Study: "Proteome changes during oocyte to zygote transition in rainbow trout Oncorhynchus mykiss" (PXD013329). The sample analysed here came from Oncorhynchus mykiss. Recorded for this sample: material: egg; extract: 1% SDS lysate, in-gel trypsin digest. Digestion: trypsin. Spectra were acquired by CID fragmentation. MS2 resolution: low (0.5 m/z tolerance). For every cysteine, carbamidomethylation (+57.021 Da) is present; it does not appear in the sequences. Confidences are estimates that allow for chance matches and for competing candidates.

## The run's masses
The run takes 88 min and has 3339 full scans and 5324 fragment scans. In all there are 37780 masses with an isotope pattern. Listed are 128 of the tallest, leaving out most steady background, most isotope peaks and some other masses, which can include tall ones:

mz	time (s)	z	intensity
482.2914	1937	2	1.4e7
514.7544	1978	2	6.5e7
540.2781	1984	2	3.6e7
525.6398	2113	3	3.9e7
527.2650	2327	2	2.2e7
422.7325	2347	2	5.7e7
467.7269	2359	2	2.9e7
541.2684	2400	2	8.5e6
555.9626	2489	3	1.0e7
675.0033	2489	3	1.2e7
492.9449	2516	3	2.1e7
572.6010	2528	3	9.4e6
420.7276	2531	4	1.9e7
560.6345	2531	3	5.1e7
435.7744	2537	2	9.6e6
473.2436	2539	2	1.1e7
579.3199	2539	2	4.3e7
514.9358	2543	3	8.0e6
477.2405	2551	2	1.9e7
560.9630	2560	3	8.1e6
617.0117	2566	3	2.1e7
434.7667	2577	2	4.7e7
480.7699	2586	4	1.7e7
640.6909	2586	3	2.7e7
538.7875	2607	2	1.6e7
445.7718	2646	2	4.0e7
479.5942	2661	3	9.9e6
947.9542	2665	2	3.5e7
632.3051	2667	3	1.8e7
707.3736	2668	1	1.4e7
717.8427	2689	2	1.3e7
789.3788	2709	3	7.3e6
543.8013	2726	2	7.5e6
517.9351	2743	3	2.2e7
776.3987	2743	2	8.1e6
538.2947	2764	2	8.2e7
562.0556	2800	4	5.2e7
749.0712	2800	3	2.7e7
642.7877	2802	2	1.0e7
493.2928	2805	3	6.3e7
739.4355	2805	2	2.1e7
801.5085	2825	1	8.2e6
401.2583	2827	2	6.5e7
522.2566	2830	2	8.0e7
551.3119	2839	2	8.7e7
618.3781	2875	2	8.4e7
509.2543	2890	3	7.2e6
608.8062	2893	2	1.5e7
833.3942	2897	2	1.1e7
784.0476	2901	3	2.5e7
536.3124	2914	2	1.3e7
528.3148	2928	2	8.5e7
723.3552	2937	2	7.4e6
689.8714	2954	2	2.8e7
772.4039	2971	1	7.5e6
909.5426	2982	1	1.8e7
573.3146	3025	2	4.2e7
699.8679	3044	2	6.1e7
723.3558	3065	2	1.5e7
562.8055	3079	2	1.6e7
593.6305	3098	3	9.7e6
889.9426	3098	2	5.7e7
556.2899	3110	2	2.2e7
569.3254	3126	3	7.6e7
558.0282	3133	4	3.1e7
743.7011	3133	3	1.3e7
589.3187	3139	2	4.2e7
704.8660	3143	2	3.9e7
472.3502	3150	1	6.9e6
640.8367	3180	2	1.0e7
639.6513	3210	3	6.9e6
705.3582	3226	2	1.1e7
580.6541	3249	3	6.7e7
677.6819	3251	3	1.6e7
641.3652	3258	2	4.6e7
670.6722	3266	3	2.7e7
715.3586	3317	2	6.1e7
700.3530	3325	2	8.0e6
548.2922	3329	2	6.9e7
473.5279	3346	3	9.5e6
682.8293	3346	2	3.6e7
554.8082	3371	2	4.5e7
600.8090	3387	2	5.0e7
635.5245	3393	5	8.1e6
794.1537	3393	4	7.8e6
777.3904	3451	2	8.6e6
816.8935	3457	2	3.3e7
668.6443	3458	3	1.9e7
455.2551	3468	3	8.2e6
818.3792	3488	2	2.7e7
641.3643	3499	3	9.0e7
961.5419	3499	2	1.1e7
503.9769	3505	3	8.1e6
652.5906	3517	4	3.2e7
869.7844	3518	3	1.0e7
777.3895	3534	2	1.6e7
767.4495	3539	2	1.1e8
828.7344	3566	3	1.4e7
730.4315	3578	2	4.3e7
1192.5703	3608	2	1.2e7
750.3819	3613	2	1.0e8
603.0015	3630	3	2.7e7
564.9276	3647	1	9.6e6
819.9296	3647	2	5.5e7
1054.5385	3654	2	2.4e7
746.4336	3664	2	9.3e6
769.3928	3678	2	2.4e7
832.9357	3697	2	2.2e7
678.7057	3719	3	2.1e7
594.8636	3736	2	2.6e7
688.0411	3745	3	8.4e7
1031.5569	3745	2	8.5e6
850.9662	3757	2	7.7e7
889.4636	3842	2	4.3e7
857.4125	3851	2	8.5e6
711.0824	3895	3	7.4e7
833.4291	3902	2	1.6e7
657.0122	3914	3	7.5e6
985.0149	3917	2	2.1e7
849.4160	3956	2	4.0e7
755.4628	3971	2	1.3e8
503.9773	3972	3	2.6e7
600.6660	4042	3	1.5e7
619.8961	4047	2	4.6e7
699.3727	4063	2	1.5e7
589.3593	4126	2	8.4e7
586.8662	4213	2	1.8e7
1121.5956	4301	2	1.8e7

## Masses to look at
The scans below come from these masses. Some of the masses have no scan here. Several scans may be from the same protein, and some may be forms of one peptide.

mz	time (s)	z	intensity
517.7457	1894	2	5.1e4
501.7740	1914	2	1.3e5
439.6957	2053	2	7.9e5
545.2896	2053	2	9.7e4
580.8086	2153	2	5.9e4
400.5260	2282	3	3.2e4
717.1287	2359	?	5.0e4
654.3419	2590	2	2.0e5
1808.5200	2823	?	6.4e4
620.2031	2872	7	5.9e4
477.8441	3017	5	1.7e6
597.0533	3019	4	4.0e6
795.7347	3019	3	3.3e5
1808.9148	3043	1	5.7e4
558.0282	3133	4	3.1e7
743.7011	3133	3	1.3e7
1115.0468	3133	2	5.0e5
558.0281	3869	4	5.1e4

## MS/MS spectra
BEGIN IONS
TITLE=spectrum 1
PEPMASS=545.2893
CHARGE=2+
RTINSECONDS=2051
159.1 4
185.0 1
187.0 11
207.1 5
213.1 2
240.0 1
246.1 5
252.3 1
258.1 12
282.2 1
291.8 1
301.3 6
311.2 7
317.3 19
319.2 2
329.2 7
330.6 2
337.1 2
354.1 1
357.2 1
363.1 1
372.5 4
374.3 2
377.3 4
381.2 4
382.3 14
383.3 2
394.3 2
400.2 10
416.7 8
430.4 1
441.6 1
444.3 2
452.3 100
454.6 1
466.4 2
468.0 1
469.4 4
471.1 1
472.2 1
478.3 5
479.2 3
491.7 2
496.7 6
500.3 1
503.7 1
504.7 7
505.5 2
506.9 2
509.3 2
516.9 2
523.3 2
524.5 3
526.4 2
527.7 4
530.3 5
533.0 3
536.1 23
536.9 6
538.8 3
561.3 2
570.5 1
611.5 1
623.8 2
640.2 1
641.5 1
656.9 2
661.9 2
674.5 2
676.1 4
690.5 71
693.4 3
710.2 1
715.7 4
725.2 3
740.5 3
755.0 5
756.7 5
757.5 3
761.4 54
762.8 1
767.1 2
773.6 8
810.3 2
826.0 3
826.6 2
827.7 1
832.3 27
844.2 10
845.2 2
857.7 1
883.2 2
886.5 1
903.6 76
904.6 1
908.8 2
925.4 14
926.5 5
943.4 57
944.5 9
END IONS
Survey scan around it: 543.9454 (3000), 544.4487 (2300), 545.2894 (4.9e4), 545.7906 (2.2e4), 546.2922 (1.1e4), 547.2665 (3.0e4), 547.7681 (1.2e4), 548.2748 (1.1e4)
Proposed peptide: SVAAACNVAVK
Certainty: 0.99
Could also be: none
Source protein: Vitellogenin (vtg1, Q92093)
Labelled peaks: a2 = 159.1; b2 = 187.0; y2 = 246.1; b3 = 258.1; a4 = 301.3; b4-H2O = 311.2; y3 = 317.3; b4 = 329.2; b5-H2O = 382.3; b5-H2O M+1 = 383.3; b5 = 400.2; y8++ = 416.7; y9++ = 452.3; y5 = 530.3; precursor-H2O++ = 536.1; b7 = 674.5; y6 = 690.5; y7 = 761.4; y8 = 832.3; b9 = 844.2; b9 M+1 = 845.2; y9 = 903.6; y9 M+1 = 904.6; b10-H2O = 925.4; b10 = 943.4; b10 M+1 = 944.5

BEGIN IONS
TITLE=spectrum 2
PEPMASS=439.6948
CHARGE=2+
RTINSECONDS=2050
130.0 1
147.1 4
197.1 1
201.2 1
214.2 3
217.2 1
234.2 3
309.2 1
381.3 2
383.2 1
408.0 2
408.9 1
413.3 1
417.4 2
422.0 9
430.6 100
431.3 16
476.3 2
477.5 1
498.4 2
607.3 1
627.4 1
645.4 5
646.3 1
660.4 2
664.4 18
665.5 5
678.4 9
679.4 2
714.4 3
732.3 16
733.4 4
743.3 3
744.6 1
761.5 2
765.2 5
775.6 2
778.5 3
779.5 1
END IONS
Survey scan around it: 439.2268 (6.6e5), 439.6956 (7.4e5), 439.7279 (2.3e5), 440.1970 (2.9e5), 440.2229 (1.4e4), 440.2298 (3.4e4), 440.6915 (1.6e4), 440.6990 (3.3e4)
Proposed peptide: LSCHFSQ
Certainty: 0.98
Could also be: none
Source protein: Vitellogenin (vtg1, Q92093)
Labelled peaks: y1 = 147.1; y2 = 234.2; precursor-H2O++ = 430.6; b4 = 498.4; b5 = 645.4; b5 M+1 = 646.3; y5 = 678.4; y5 M+1 = 679.4; b6-H2O = 714.4; b6 = 732.3; b6 M+1 = 733.4; y6 = 765.2

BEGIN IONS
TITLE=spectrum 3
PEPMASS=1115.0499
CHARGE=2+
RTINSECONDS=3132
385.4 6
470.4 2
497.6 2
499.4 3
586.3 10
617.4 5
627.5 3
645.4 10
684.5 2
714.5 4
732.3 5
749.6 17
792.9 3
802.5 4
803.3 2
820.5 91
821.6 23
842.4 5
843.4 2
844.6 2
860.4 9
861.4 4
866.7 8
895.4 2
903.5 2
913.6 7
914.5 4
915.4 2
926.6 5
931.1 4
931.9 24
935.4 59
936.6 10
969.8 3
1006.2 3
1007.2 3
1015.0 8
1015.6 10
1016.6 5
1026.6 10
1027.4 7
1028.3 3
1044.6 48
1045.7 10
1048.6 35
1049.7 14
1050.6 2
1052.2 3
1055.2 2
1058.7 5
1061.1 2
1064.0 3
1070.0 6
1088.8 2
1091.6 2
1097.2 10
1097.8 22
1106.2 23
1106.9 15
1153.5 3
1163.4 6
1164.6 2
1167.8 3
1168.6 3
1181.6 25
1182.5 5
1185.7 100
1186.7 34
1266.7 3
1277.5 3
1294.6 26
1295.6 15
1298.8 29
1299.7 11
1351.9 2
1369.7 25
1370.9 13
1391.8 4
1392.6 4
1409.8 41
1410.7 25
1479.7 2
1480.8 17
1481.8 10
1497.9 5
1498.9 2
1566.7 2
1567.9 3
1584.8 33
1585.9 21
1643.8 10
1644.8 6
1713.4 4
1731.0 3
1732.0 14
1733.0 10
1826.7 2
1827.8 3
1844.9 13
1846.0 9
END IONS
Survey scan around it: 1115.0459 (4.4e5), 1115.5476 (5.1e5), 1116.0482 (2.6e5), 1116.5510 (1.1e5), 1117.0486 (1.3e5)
Compared with scan 2, the neutral mass is about 1350.71 Da heavier. Recurring here: that scan's b5. Moved by the same mass: that scan's y1 to 1497.9 (y13 here), y2 to 1584.8 (y14 here).
Proposed peptide: LSCHFSQAIHLDAYSNPLR
Certainty: 0.99
Could also be: none
Source protein: Vitellogenin (vtg1, Q92093)
Labelled peaks: y3 = 385.4; y4 = 499.4; y5 = 586.3; a5 = 617.4; b5-H2O = 627.5; b5 = 645.4; b6-H2O = 714.5; y6 or y13++ = 749.6; y14++ = 792.9; y7-H2O = 802.5; y7 = 820.5; y7 M+1 = 821.6; b7-H2O = 842.4; b7 = 860.4; b7 M+1 = 861.4; y15++ = 866.7; a8 = 903.5; b8-H2O = 913.6; y8 = 935.4; y17++ = 1015.0; b9-H2O = 1026.6; b9 = 1044.6; b9 M+1 = 1045.7; y9 = 1048.6; y9 M+1 = 1049.7; y18++ = 1058.7; precursor-H2O++ = 1106.2; y10-H2O = 1167.8; y10-NH3 = 1168.6; b10 = 1181.6; b10 M+1 = 1182.5; y10 = 1185.7; y10 M+1 = 1186.7; a11 = 1266.7; b11 = 1294.6; b11 M+1 = 1295.6; y11 = 1298.8; y11 M+1 = 1299.7; y12-H2O = 1351.9; y12 = 1369.7; y12 M+1 = 1370.9; b12-H2O = 1391.8; b12-NH3 = 1392.6; b12 = 1409.8; b12 M+1 = 1410.7; b13 = 1480.8; b13 M+1 = 1481.8; y13 = 1497.9; y13 M+1 = 1498.9; y14-NH3 = 1567.9; y14 = 1584.8; y14 M+1 = 1585.9; b14 = 1643.8; b14 M+1 = 1644.8; b15 = 1731.0; y15 = 1732.0; y15 M+1 = 1733.0; b16 = 1844.9; b16 M+1 = 1846.0

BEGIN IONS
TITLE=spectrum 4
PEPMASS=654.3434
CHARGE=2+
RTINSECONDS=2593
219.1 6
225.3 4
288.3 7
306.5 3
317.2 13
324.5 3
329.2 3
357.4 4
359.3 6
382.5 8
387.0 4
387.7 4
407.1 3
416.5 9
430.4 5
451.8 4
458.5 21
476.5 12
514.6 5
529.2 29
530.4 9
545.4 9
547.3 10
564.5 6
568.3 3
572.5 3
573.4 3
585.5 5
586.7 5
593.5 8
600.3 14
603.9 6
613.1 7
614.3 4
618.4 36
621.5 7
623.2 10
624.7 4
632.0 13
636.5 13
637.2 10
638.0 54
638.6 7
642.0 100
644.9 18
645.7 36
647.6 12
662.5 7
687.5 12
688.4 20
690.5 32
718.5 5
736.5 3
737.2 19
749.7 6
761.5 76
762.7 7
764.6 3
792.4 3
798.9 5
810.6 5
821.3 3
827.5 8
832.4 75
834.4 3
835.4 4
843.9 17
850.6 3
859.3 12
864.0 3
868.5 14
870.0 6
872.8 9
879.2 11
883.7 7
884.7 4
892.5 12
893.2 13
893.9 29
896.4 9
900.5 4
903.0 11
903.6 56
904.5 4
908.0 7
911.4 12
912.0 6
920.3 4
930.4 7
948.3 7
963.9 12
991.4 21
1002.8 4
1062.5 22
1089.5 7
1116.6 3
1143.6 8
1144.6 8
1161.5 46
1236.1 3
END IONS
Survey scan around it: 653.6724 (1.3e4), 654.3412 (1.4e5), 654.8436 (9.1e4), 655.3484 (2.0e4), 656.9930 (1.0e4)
Relative to scan 1, the neutral mass is about 218.11 Da heavier. Shared peaks include that scan's y3, y6, y7, y8 and y9. Shifted by that mass: scan 1's b3 to 476.5 (b5 here), b4 to 547.3 (b6 here), b5 to 618.4 (b7 here), b7 to 892.5 (b9 here), b9 to 1062.5 (b11 here).
Proposed peptide: FASVAAACNVAVK
Certainty: 0.99
Could also be: none
Source protein: Vitellogenin (vtg1, Q92093)
Labelled peaks: b2 = 219.1; b3-H2O = 288.3; y3 = 317.2; y4 = 416.5; b5-H2O = 458.5; b5 = 476.5; b6-H2O = 529.2; y11++ = 545.4; b6 = 547.3; b7-H2O = 600.3; b7 = 618.4; precursor-H2O++ = 645.7; y6 = 690.5; y7 = 761.5; y7 M+1 = 762.7; y8 = 832.4; b9 = 892.5; y9 = 903.6; y9 M+1 = 904.5; b10 = 991.4; b11 = 1062.5; y11 = 1089.5; b12-NH3 = 1144.6; b12 = 1161.5

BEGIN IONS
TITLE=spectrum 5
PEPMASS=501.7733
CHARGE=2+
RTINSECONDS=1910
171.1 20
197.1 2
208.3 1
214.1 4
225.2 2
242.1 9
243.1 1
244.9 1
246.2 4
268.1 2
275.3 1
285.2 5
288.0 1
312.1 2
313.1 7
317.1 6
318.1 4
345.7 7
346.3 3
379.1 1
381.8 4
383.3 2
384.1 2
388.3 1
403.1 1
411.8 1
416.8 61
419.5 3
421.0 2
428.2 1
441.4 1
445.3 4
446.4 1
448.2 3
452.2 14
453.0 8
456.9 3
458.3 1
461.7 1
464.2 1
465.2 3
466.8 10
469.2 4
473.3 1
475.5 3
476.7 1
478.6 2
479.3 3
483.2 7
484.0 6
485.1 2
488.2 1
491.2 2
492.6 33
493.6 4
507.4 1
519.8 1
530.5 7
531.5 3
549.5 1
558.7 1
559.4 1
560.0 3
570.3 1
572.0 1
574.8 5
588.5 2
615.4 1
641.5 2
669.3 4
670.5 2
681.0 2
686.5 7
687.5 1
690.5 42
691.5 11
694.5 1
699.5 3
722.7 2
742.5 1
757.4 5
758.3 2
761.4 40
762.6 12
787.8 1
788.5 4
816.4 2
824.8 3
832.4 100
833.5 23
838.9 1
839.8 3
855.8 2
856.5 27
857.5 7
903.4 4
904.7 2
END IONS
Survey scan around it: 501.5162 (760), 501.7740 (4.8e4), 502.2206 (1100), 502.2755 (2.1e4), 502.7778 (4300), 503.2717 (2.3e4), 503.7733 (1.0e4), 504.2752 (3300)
Against scan 1, the neutral mass is about 87.03 Da lighter. Shared peaks include that scan's y2, y6, y7, y8, y8++, y9 and y9++. Moved by the same mass: that scan's b3 to 171.1 (b2 here), b4 to 242.1 (b3 here), b5 to 313.1 (b4 here), b9 to 757.4 (b8 here), b10 to 856.5 (b9 here).
Proposed peptide: VAAACNVAVK
Certainty: 0.99
Could also be: none
Source protein: Vitellogenin (vtg1, Q92093)
Labelled peaks: b2 = 171.1; a3 = 214.1; b3 = 242.1; y2 = 246.2; a4 = 285.2; b4 = 313.1; y8++ = 416.8; y9++ = 452.2; precursor-H2O++ = 492.6; b7-NH3 = 669.3; y6 = 690.5; y6 M+1 = 691.5; b8 = 757.4; b8 M+1 = 758.3; y7 = 761.4; y7 M+1 = 762.6; y8 = 832.4; y8 M+1 = 833.5; b9 = 856.5; b9 M+1 = 857.5; y9 = 903.4

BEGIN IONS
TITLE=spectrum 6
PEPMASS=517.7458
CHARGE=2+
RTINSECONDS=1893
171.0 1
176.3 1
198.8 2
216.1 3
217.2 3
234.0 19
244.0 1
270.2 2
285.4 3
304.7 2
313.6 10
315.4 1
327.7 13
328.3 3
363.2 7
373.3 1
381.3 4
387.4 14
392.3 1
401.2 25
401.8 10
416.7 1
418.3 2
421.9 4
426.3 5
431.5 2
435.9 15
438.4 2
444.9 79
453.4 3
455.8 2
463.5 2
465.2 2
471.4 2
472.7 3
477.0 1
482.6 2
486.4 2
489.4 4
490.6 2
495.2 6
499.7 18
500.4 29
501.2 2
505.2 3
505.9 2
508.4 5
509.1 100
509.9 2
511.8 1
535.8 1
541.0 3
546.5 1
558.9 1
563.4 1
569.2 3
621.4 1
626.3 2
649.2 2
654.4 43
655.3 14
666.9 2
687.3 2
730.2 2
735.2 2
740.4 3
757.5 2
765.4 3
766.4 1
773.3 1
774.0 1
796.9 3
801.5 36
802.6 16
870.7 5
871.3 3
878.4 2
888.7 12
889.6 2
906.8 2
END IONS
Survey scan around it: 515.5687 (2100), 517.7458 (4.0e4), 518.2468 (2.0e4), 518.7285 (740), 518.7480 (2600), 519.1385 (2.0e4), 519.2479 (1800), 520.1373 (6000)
Compared with scan 2, the neutral mass is about 156.10 Da heavier. The peaks in common include that scan's y2 and y6. Shifted by that mass: scan 2's b4 to 654.4 (b5 here), b5 to 801.5 (b6 here), b6 to 888.7 (b7 here).
Proposed peptide: RLSCHFSQ
Certainty: 0.95
Could also be: none
Source protein: Vitellogenin (vtg1, Q92093)
Labelled peaks: y2-H2O = 216.1; y2 = 234.0; b5++ = 327.7; y3-H2O = 363.2; y3 = 381.3; b6++ = 401.2; b7-H2O++ = 435.9; b7++ = 444.9; a4 = 489.4; b4-NH3 or y4-H2O = 500.4; precursor-H2O++ = 509.1; b5 = 654.4; b5 M+1 = 655.3; y6 = 765.4; y6 M+1 = 766.4; b6 = 801.5; b6 M+1 = 802.6; y7 = 878.4; b7 = 888.7; b7 M+1 = 889.6

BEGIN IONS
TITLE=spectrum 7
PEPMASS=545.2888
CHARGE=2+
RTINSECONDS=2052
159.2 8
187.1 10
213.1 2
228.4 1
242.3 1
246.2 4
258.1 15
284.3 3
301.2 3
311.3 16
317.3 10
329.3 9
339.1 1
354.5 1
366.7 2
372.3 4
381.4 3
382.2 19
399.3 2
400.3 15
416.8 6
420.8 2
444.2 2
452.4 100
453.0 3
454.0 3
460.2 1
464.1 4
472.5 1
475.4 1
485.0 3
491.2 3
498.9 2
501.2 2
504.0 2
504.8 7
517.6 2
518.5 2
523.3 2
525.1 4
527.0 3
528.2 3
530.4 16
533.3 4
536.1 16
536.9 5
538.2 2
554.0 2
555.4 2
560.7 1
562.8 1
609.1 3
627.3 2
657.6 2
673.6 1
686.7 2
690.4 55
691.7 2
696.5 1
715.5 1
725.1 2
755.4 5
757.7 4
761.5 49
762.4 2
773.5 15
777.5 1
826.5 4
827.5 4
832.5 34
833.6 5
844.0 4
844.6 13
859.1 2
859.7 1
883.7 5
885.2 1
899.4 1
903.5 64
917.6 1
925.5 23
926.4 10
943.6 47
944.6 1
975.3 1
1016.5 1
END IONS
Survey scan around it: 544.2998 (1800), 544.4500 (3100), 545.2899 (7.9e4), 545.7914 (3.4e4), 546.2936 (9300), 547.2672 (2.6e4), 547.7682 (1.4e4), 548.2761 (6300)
Same precursor as scan 1 and at about the same time. The peaks in common include that scan's y3, y5, y6, y7, y8, y8++, y9 and y9++.
Proposed peptide: SVAAACNVAVK
Certainty: 0.99
Could also be: none
Source protein: Vitellogenin (vtg1, Q92093)
Labelled peaks: a2 = 159.2; b2 = 187.1; y2 = 246.2; b3 = 258.1; a4 = 301.2; b4-H2O = 311.3; y3 = 317.3; b4 = 329.3; y7++ = 381.4; b5-H2O = 382.2; b5 = 400.3; y8++ = 416.8; y9++ = 452.4; y5 = 530.4; precursor-H2O++ = 536.1; y6 = 690.4; b8-H2O = 755.4; y7 = 761.5; y7 M+1 = 762.4; b8 = 773.5; b9-H2O = 826.5; b9-NH3 = 827.5; y8 = 832.5; y8 M+1 = 833.6; b9 = 844.6; y9 = 903.5; b10-H2O = 925.5; b10-H2O M+1 = 926.4; b10 = 943.6; b10 M+1 = 944.6

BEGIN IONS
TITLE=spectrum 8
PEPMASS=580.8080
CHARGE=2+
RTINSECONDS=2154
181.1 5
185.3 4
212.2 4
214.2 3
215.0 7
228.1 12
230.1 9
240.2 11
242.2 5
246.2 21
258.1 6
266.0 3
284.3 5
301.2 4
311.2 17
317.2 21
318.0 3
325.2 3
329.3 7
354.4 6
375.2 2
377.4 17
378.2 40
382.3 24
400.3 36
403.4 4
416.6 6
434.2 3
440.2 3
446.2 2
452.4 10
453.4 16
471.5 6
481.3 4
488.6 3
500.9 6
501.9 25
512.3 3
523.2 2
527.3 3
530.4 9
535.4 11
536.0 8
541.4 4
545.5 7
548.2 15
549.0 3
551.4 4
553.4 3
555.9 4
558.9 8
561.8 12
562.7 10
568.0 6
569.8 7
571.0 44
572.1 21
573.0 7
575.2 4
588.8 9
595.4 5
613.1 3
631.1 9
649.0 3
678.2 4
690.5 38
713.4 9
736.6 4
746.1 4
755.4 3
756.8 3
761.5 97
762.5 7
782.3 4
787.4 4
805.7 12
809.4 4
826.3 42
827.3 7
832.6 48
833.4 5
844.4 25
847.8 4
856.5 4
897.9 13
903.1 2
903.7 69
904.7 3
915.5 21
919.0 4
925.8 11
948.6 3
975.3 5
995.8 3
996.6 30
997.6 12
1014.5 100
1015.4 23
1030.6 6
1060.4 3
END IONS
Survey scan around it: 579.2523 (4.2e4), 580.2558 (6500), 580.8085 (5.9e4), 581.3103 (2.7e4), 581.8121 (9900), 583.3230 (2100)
Against scan 1, the neutral mass is about 71.04 Da heavier. Shared peaks include that scan's y2, y3, y5, y6, y7, y8, y9 and y9++. Moved by the same mass: scan 1's b2 to 258.1 (b3 here), b3 to 329.3 (b4 here), b4 to 400.3 (b5 here), b5 to 471.5 (b6 here), b9 to 915.5 (b10 here).
Proposed peptide: ASVAAACNVAVK
Certainty: 0.99
Could also be: none
Source protein: Vitellogenin (vtg1, Q92093)
Labelled peaks: a3 = 230.1; b3-H2O = 240.2; y2 = 246.2; b3 = 258.1; a4 = 301.2; b4-H2O = 311.2; y3 = 317.2; b4 = 329.3; b5-H2O = 382.3; b5 = 400.3; y9++ = 452.4; b6-H2O = 453.4; b6 = 471.5; y10++ = 501.9; y5 = 530.4; y6 = 690.5; y7 = 761.5; y7 M+1 = 762.5; y8 = 832.6; y8 M+1 = 833.4; b9 = 844.4; y9 = 903.7; y9 M+1 = 904.7; b10 = 915.5; b11-H2O = 996.6; b11 = 1014.5; b11 M+1 = 1015.4

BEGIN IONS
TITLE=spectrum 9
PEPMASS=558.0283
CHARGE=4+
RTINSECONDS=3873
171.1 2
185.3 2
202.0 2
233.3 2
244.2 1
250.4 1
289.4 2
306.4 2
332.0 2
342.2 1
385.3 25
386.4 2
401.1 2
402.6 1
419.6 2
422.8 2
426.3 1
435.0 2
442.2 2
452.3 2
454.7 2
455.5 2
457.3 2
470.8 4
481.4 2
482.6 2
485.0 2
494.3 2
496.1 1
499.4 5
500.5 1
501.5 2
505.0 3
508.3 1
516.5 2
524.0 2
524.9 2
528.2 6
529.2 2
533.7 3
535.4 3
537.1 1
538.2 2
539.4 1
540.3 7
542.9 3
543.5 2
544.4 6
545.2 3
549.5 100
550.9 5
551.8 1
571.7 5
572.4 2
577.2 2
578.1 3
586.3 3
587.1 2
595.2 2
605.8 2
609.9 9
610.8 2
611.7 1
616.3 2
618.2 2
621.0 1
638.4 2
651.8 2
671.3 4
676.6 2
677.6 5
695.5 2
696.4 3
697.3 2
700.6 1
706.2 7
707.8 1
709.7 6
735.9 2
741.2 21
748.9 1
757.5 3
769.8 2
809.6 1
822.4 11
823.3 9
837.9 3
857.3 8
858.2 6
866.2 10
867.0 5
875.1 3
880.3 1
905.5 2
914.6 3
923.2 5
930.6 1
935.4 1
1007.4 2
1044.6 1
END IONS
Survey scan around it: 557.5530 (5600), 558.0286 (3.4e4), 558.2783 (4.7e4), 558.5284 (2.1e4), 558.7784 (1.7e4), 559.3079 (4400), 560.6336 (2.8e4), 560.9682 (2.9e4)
The same neutral mass as scan 3, at another charge, but 12 min later. The peaks in common include scan 3's y3, y4 and y5.
Proposed peptide: LSCHFSQAIHLDAYSNPLR
Certainty: 0.99
Could also be: none
Source protein: Vitellogenin (vtg1, Q92093)
Labelled peaks: y3 = 385.3; y3 M+1 = 386.4; y4 = 499.4; y4 M+1 = 500.5; y5 = 586.3; b16-H2O+++ or b16-NH3+++ = 609.9; b13++ = 741.2; b14++ = 822.4; b15++ = 866.2

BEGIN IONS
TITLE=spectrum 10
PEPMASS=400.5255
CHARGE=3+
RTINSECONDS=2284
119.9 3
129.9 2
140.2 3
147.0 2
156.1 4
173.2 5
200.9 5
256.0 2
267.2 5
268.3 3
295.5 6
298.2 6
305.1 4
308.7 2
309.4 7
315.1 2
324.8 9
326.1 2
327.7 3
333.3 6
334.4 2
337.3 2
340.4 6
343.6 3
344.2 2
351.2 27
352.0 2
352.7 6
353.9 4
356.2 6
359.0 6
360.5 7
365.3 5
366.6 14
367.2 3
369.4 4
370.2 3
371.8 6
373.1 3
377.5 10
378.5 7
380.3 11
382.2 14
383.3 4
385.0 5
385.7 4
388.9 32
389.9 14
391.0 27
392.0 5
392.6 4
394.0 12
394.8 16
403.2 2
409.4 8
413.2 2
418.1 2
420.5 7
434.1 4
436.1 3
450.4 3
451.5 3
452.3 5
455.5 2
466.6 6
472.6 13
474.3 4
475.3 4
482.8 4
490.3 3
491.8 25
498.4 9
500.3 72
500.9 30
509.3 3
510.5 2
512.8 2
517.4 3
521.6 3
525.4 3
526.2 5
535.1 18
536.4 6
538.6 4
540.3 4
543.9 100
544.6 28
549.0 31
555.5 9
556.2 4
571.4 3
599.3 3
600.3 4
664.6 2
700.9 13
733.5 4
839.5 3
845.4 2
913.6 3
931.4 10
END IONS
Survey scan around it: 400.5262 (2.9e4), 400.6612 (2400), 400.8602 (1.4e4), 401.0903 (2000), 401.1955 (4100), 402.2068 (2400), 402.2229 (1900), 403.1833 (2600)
Against scan 3, the neutral mass is about 1029.53 Da lighter. Shifted by that mass, divided by the ion's charge: that scan's y12 to 340.4 (y3 here), y14 to 555.5 (y5 here), y17++ to 500.3 (y8++ here), y18++ to 543.9 (y9++ here).
Proposed peptide: LSCHFSQAIH
Certainty: 0.99
Could also be: none
Source protein: Vitellogenin (vtg1, Q92093)
Labelled peaks: a2 = 173.2; y3 = 340.4; b6++ = 366.6; precursor-H2O+++ = 394.8; b4 = 498.4; y8++ = 500.3; y9-H2O++ = 535.1; y9++ = 543.9; y5 = 555.5; y7 = 839.5; b8 = 931.4

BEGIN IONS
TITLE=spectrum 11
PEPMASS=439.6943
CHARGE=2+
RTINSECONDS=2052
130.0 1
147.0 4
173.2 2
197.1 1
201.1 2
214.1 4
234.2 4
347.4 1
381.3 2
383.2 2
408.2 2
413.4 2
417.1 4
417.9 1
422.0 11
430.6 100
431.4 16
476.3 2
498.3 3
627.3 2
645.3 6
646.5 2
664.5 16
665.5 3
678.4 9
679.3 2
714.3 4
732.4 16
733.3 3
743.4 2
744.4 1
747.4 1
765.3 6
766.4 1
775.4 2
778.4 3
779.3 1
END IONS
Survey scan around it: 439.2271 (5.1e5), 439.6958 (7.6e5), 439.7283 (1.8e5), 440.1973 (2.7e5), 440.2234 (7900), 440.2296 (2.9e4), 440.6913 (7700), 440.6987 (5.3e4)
Same precursor as scan 2 and at about the same time. Recurring here: that scan's b4, b5, b6, y1, y2, y5 and y6.
Proposed peptide: LSCHFSQ
Certainty: 0.99
Could also be: none
Source protein: Vitellogenin (vtg1, Q92093)
Labelled peaks: y1 = 147.0; b2 = 201.1; y2 = 234.2; y3 = 381.3; precursor-H2O++ = 430.6; b4 = 498.3; b5 = 645.3; b5 M+1 = 646.5; y5 = 678.4; y5 M+1 = 679.3; b6-H2O = 714.3; b6 = 732.4; b6 M+1 = 733.3; y6 = 765.3; y6 M+1 = 766.4

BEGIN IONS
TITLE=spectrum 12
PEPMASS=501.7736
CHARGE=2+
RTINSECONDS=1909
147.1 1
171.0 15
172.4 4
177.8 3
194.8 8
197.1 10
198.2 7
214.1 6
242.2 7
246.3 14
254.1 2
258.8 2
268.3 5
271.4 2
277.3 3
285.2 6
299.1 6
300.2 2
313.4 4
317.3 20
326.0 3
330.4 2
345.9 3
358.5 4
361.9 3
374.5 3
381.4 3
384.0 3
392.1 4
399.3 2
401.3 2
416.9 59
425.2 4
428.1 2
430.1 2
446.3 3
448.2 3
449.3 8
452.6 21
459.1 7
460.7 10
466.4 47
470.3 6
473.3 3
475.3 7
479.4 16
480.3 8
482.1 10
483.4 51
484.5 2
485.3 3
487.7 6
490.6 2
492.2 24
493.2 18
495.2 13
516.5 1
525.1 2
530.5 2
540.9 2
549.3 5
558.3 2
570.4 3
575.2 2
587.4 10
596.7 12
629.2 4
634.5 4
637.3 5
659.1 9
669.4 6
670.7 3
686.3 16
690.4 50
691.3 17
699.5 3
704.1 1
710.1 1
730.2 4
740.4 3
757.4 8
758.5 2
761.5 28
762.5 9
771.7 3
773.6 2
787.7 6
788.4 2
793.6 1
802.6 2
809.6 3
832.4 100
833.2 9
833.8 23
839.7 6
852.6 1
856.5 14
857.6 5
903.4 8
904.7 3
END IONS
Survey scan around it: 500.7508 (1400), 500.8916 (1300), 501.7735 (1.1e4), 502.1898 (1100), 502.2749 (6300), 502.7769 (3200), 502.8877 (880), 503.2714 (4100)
Same precursor as scan 5 and at about the same time. Shared peaks include that scan's b9, y2, y6, y7, y8, y8++, y9 and y9++.
Proposed peptide: VAAACNVAVK
Certainty: 0.99
Could also be: none
Source protein: Vitellogenin (vtg1, Q92093)
Labelled peaks: b2 = 171.0; a3 = 214.1; b3 = 242.2; y2 = 246.3; a4 = 285.2; y3 = 317.3; y8++ = 416.9; y9++ = 452.6; b5 = 473.3; b6 = 587.4; b7-NH3 = 669.4; b7 = 686.3; y6 = 690.4; y6 M+1 = 691.3; b8-NH3 = 740.4; b8 = 757.4; b8 M+1 = 758.5; y7 = 761.5; y7 M+1 = 762.5; y8 = 832.4; b9 = 856.5; b9 M+1 = 857.6; y9 = 903.4

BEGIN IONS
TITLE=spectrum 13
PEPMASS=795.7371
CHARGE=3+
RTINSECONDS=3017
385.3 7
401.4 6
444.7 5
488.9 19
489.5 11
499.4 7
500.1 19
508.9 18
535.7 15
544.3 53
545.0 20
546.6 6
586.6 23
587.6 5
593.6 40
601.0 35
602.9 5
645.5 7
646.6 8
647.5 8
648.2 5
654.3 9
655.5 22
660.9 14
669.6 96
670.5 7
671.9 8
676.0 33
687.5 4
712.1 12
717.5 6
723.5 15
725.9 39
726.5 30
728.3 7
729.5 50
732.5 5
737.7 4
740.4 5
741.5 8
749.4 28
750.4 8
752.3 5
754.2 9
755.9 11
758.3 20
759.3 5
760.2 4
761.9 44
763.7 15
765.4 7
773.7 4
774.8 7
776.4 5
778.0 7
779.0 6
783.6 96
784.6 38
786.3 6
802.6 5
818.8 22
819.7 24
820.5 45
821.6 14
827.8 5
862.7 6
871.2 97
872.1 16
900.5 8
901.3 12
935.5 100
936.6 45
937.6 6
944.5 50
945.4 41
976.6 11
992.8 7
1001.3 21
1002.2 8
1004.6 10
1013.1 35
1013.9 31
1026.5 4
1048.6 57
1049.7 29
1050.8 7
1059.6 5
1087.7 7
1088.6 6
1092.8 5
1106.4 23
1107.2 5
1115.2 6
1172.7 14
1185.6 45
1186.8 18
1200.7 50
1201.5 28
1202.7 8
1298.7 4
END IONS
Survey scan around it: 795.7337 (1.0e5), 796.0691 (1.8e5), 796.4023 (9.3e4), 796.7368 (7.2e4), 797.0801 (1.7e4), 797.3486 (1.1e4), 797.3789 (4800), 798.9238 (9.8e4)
Relative to scan 3, the neutral mass is about 156.10 Da heavier. Recurring here: scan 3's y3, y4, y7, y8, y9, y10 and y11. Moved by the same mass: scan 3's b9 to 1200.7 (b10 here).
Proposed peptide: RLSCHFSQAIHLDAYSNPLR
Certainty: 0.99
Could also be: none
Source protein: Vitellogenin (vtg1, Q92093)
Labelled peaks: y3 = 385.3; b7++ = 444.7; y4 = 499.4; b8++ = 508.9; b9++ = 544.3; y10++ = 593.6; b10++ = 601.0; b5 = 654.3; b11++ = 669.6; b12++ = 725.9; y6 = 749.4; y6 M+1 = 750.4; b13++ = 783.6; b14++ = 818.8; y7 = 820.5; y7 M+1 = 821.6; b15++ = 900.5; y8 = 935.5; y8 M+1 = 936.6; b17++ = 1001.3; y9 = 1048.6; b19++ or y19-H2O++ = 1106.4; y19++ = 1115.2; y10 = 1185.6; y10 M+1 = 1186.8; b10 = 1200.7; b10 M+1 = 1201.5; y11 = 1298.7

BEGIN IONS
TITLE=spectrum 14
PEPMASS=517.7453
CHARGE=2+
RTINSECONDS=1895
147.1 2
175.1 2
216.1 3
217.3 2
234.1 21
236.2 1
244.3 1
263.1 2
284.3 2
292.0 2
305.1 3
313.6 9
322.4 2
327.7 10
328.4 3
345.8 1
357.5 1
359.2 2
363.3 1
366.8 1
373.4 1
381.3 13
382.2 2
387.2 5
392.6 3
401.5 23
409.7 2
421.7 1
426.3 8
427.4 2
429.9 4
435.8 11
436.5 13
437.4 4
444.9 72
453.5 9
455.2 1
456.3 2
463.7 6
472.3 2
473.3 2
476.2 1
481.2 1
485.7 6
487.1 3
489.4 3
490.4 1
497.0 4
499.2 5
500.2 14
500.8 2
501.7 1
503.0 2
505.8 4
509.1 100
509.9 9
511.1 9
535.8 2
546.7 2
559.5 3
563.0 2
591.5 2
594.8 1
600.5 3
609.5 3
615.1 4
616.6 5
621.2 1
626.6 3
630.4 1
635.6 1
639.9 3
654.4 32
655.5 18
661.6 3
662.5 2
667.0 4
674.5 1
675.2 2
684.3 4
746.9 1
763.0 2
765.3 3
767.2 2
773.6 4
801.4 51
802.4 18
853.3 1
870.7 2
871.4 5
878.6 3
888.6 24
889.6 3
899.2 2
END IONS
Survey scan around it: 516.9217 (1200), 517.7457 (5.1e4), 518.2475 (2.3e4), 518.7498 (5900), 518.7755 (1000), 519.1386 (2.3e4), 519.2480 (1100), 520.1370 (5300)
Same precursor as scan 6 and at about the same time. The peaks in common include scan 6's b5++, b6, b6++, b7, b7++, y2, y3 and y6.
Proposed peptide: RLSCHFSQ
Certainty: 0.98
Could also be: none
Source protein: Vitellogenin (vtg1, Q92093)
Labelled peaks: y1 = 147.1; y2-H2O = 216.1; y2 = 234.1; b5++ = 327.7; y3 = 381.3; y3 M+1 = 382.2; b6++ = 401.5; b7++ = 444.9; b4-NH3 or y4-H2O = 500.2; precursor-H2O++ = 509.1; b5 = 654.4; b5 M+1 = 655.5; y6 = 765.3; b6 = 801.4; b6 M+1 = 802.4; b7-NH3 = 871.4; b7 = 888.6; b7 M+1 = 889.6

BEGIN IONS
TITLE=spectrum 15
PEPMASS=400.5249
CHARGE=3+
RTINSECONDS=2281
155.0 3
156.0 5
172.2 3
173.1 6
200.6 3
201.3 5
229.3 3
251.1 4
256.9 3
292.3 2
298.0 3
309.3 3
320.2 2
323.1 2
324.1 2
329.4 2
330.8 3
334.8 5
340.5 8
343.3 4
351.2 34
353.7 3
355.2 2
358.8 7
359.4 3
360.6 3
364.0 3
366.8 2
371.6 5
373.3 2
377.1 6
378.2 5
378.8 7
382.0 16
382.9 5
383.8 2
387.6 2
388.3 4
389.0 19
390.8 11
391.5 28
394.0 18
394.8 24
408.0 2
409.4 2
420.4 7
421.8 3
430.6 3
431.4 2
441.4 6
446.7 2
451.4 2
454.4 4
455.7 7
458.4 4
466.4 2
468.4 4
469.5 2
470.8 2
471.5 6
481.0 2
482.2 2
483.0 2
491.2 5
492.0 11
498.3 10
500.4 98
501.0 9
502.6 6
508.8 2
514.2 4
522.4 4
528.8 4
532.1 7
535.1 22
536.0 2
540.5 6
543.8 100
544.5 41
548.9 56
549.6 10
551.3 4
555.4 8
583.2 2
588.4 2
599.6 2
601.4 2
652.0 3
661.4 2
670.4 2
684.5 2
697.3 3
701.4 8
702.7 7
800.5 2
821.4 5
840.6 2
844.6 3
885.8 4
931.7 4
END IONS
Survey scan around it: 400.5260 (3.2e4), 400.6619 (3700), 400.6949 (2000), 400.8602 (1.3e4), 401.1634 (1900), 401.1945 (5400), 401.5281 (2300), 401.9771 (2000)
Same precursor as scan 10 and at about the same time. Shared peaks include that scan's b4, y3, y5, y8++ and y9++.
Proposed peptide: LSCHFSQAIH
Certainty: 0.99
Could also be: none
Source protein: Vitellogenin (vtg1, Q92093)
Labelled peaks: b2 = 201.3; y3 = 340.5; precursor-H2O+++ = 394.8; y4 = 468.4; b4 = 498.3; y8++ = 500.4; y9-H2O++ = 535.1; y9++ = 543.8; y5 = 555.4

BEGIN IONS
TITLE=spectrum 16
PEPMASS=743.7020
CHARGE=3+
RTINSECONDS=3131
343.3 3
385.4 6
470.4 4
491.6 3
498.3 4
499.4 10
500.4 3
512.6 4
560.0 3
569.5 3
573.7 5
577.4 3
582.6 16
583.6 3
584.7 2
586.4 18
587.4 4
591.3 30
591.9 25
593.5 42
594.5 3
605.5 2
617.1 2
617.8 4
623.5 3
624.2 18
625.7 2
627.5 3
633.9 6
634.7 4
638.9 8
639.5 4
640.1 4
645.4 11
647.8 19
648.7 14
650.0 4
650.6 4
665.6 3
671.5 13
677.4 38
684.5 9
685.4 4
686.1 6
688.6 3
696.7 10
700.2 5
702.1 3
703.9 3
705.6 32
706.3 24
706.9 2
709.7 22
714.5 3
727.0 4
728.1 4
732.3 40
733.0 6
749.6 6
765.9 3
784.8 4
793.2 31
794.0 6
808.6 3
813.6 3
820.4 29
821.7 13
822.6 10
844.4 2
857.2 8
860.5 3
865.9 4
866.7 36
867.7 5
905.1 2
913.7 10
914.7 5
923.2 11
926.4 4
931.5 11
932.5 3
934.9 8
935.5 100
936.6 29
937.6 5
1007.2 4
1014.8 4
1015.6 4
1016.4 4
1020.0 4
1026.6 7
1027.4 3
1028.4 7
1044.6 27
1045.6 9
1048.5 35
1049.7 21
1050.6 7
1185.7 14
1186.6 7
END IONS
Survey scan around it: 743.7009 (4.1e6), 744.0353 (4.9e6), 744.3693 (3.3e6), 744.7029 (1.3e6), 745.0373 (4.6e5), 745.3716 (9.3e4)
Same neutral mass as scan 9, at another charge, but 12 min earlier. Recurring here: that scan's y3, y4 and y5.
Proposed peptide: LSCHFSQAIHLDAYSNPLR
Certainty: 0.99
Could also be: none
Source protein: Vitellogenin (vtg1, Q92093)
Labelled peaks: y3 = 385.4; b4 = 498.3; y4 = 499.4; y4 M+1 = 500.4; b10-H2O++ = 582.6; y5 = 586.4; y5 M+1 = 587.4; b10++ = 591.3; y10++ = 593.5; b11-H2O++ = 638.9; b5 = 645.4; b11++ = 647.8; y17+++ = 677.4; b12-H2O++ = 696.7; b12++ = 705.6; y18+++ = 706.3; b6 = 732.3; y14++ = 793.2; y7 = 820.4; b7 = 860.5; y15++ = 866.7; b16++ = 923.2; b8 = 931.5; b8 M+1 = 932.5; y16++ = 934.9; y8 = 935.5; y8 M+1 = 936.6; b9 = 1044.6; b9 M+1 = 1045.6; y9 = 1048.5; y9 M+1 = 1049.7; y10 = 1185.7; y10 M+1 = 1186.6

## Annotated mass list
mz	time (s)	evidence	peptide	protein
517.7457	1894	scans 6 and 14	RLSCHFSQ	vtg1
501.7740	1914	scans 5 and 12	VAAACNVAVK	vtg1
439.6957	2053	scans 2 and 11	LSCHFSQ	vtg1
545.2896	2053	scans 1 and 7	SVAAACNVAVK	vtg1
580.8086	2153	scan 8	ASVAAACNVAVK	vtg1
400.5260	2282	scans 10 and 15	LSCHFSQAIH	vtg1
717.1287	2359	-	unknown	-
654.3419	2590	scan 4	FASVAAACNVAVK	vtg1
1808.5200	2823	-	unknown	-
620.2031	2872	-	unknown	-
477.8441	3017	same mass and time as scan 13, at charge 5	RLSCHFSQAIHLDAYSNPLR	vtg1
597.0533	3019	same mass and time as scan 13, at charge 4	RLSCHFSQAIHLDAYSNPLR	vtg1
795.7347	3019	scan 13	RLSCHFSQAIHLDAYSNPLR	vtg1
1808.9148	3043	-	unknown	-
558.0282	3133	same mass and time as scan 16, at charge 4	LSCHFSQAIHLDAYSNPLR	vtg1
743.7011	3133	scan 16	LSCHFSQAIHLDAYSNPLR	vtg1
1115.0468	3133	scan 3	LSCHFSQAIHLDAYSNPLR	vtg1
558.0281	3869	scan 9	LSCHFSQAIHLDAYSNPLR	vtg1

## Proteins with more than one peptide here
- Scans 1, 2, 3, 4, 5, 6, 7, 8, 9, 10, 11, 12, 13, 14, 15 and 16: 9 peptides of Vitellogenin (vtg1, Q92093). These scans cover residues 602-614 and 622-641 of its 1659 residues.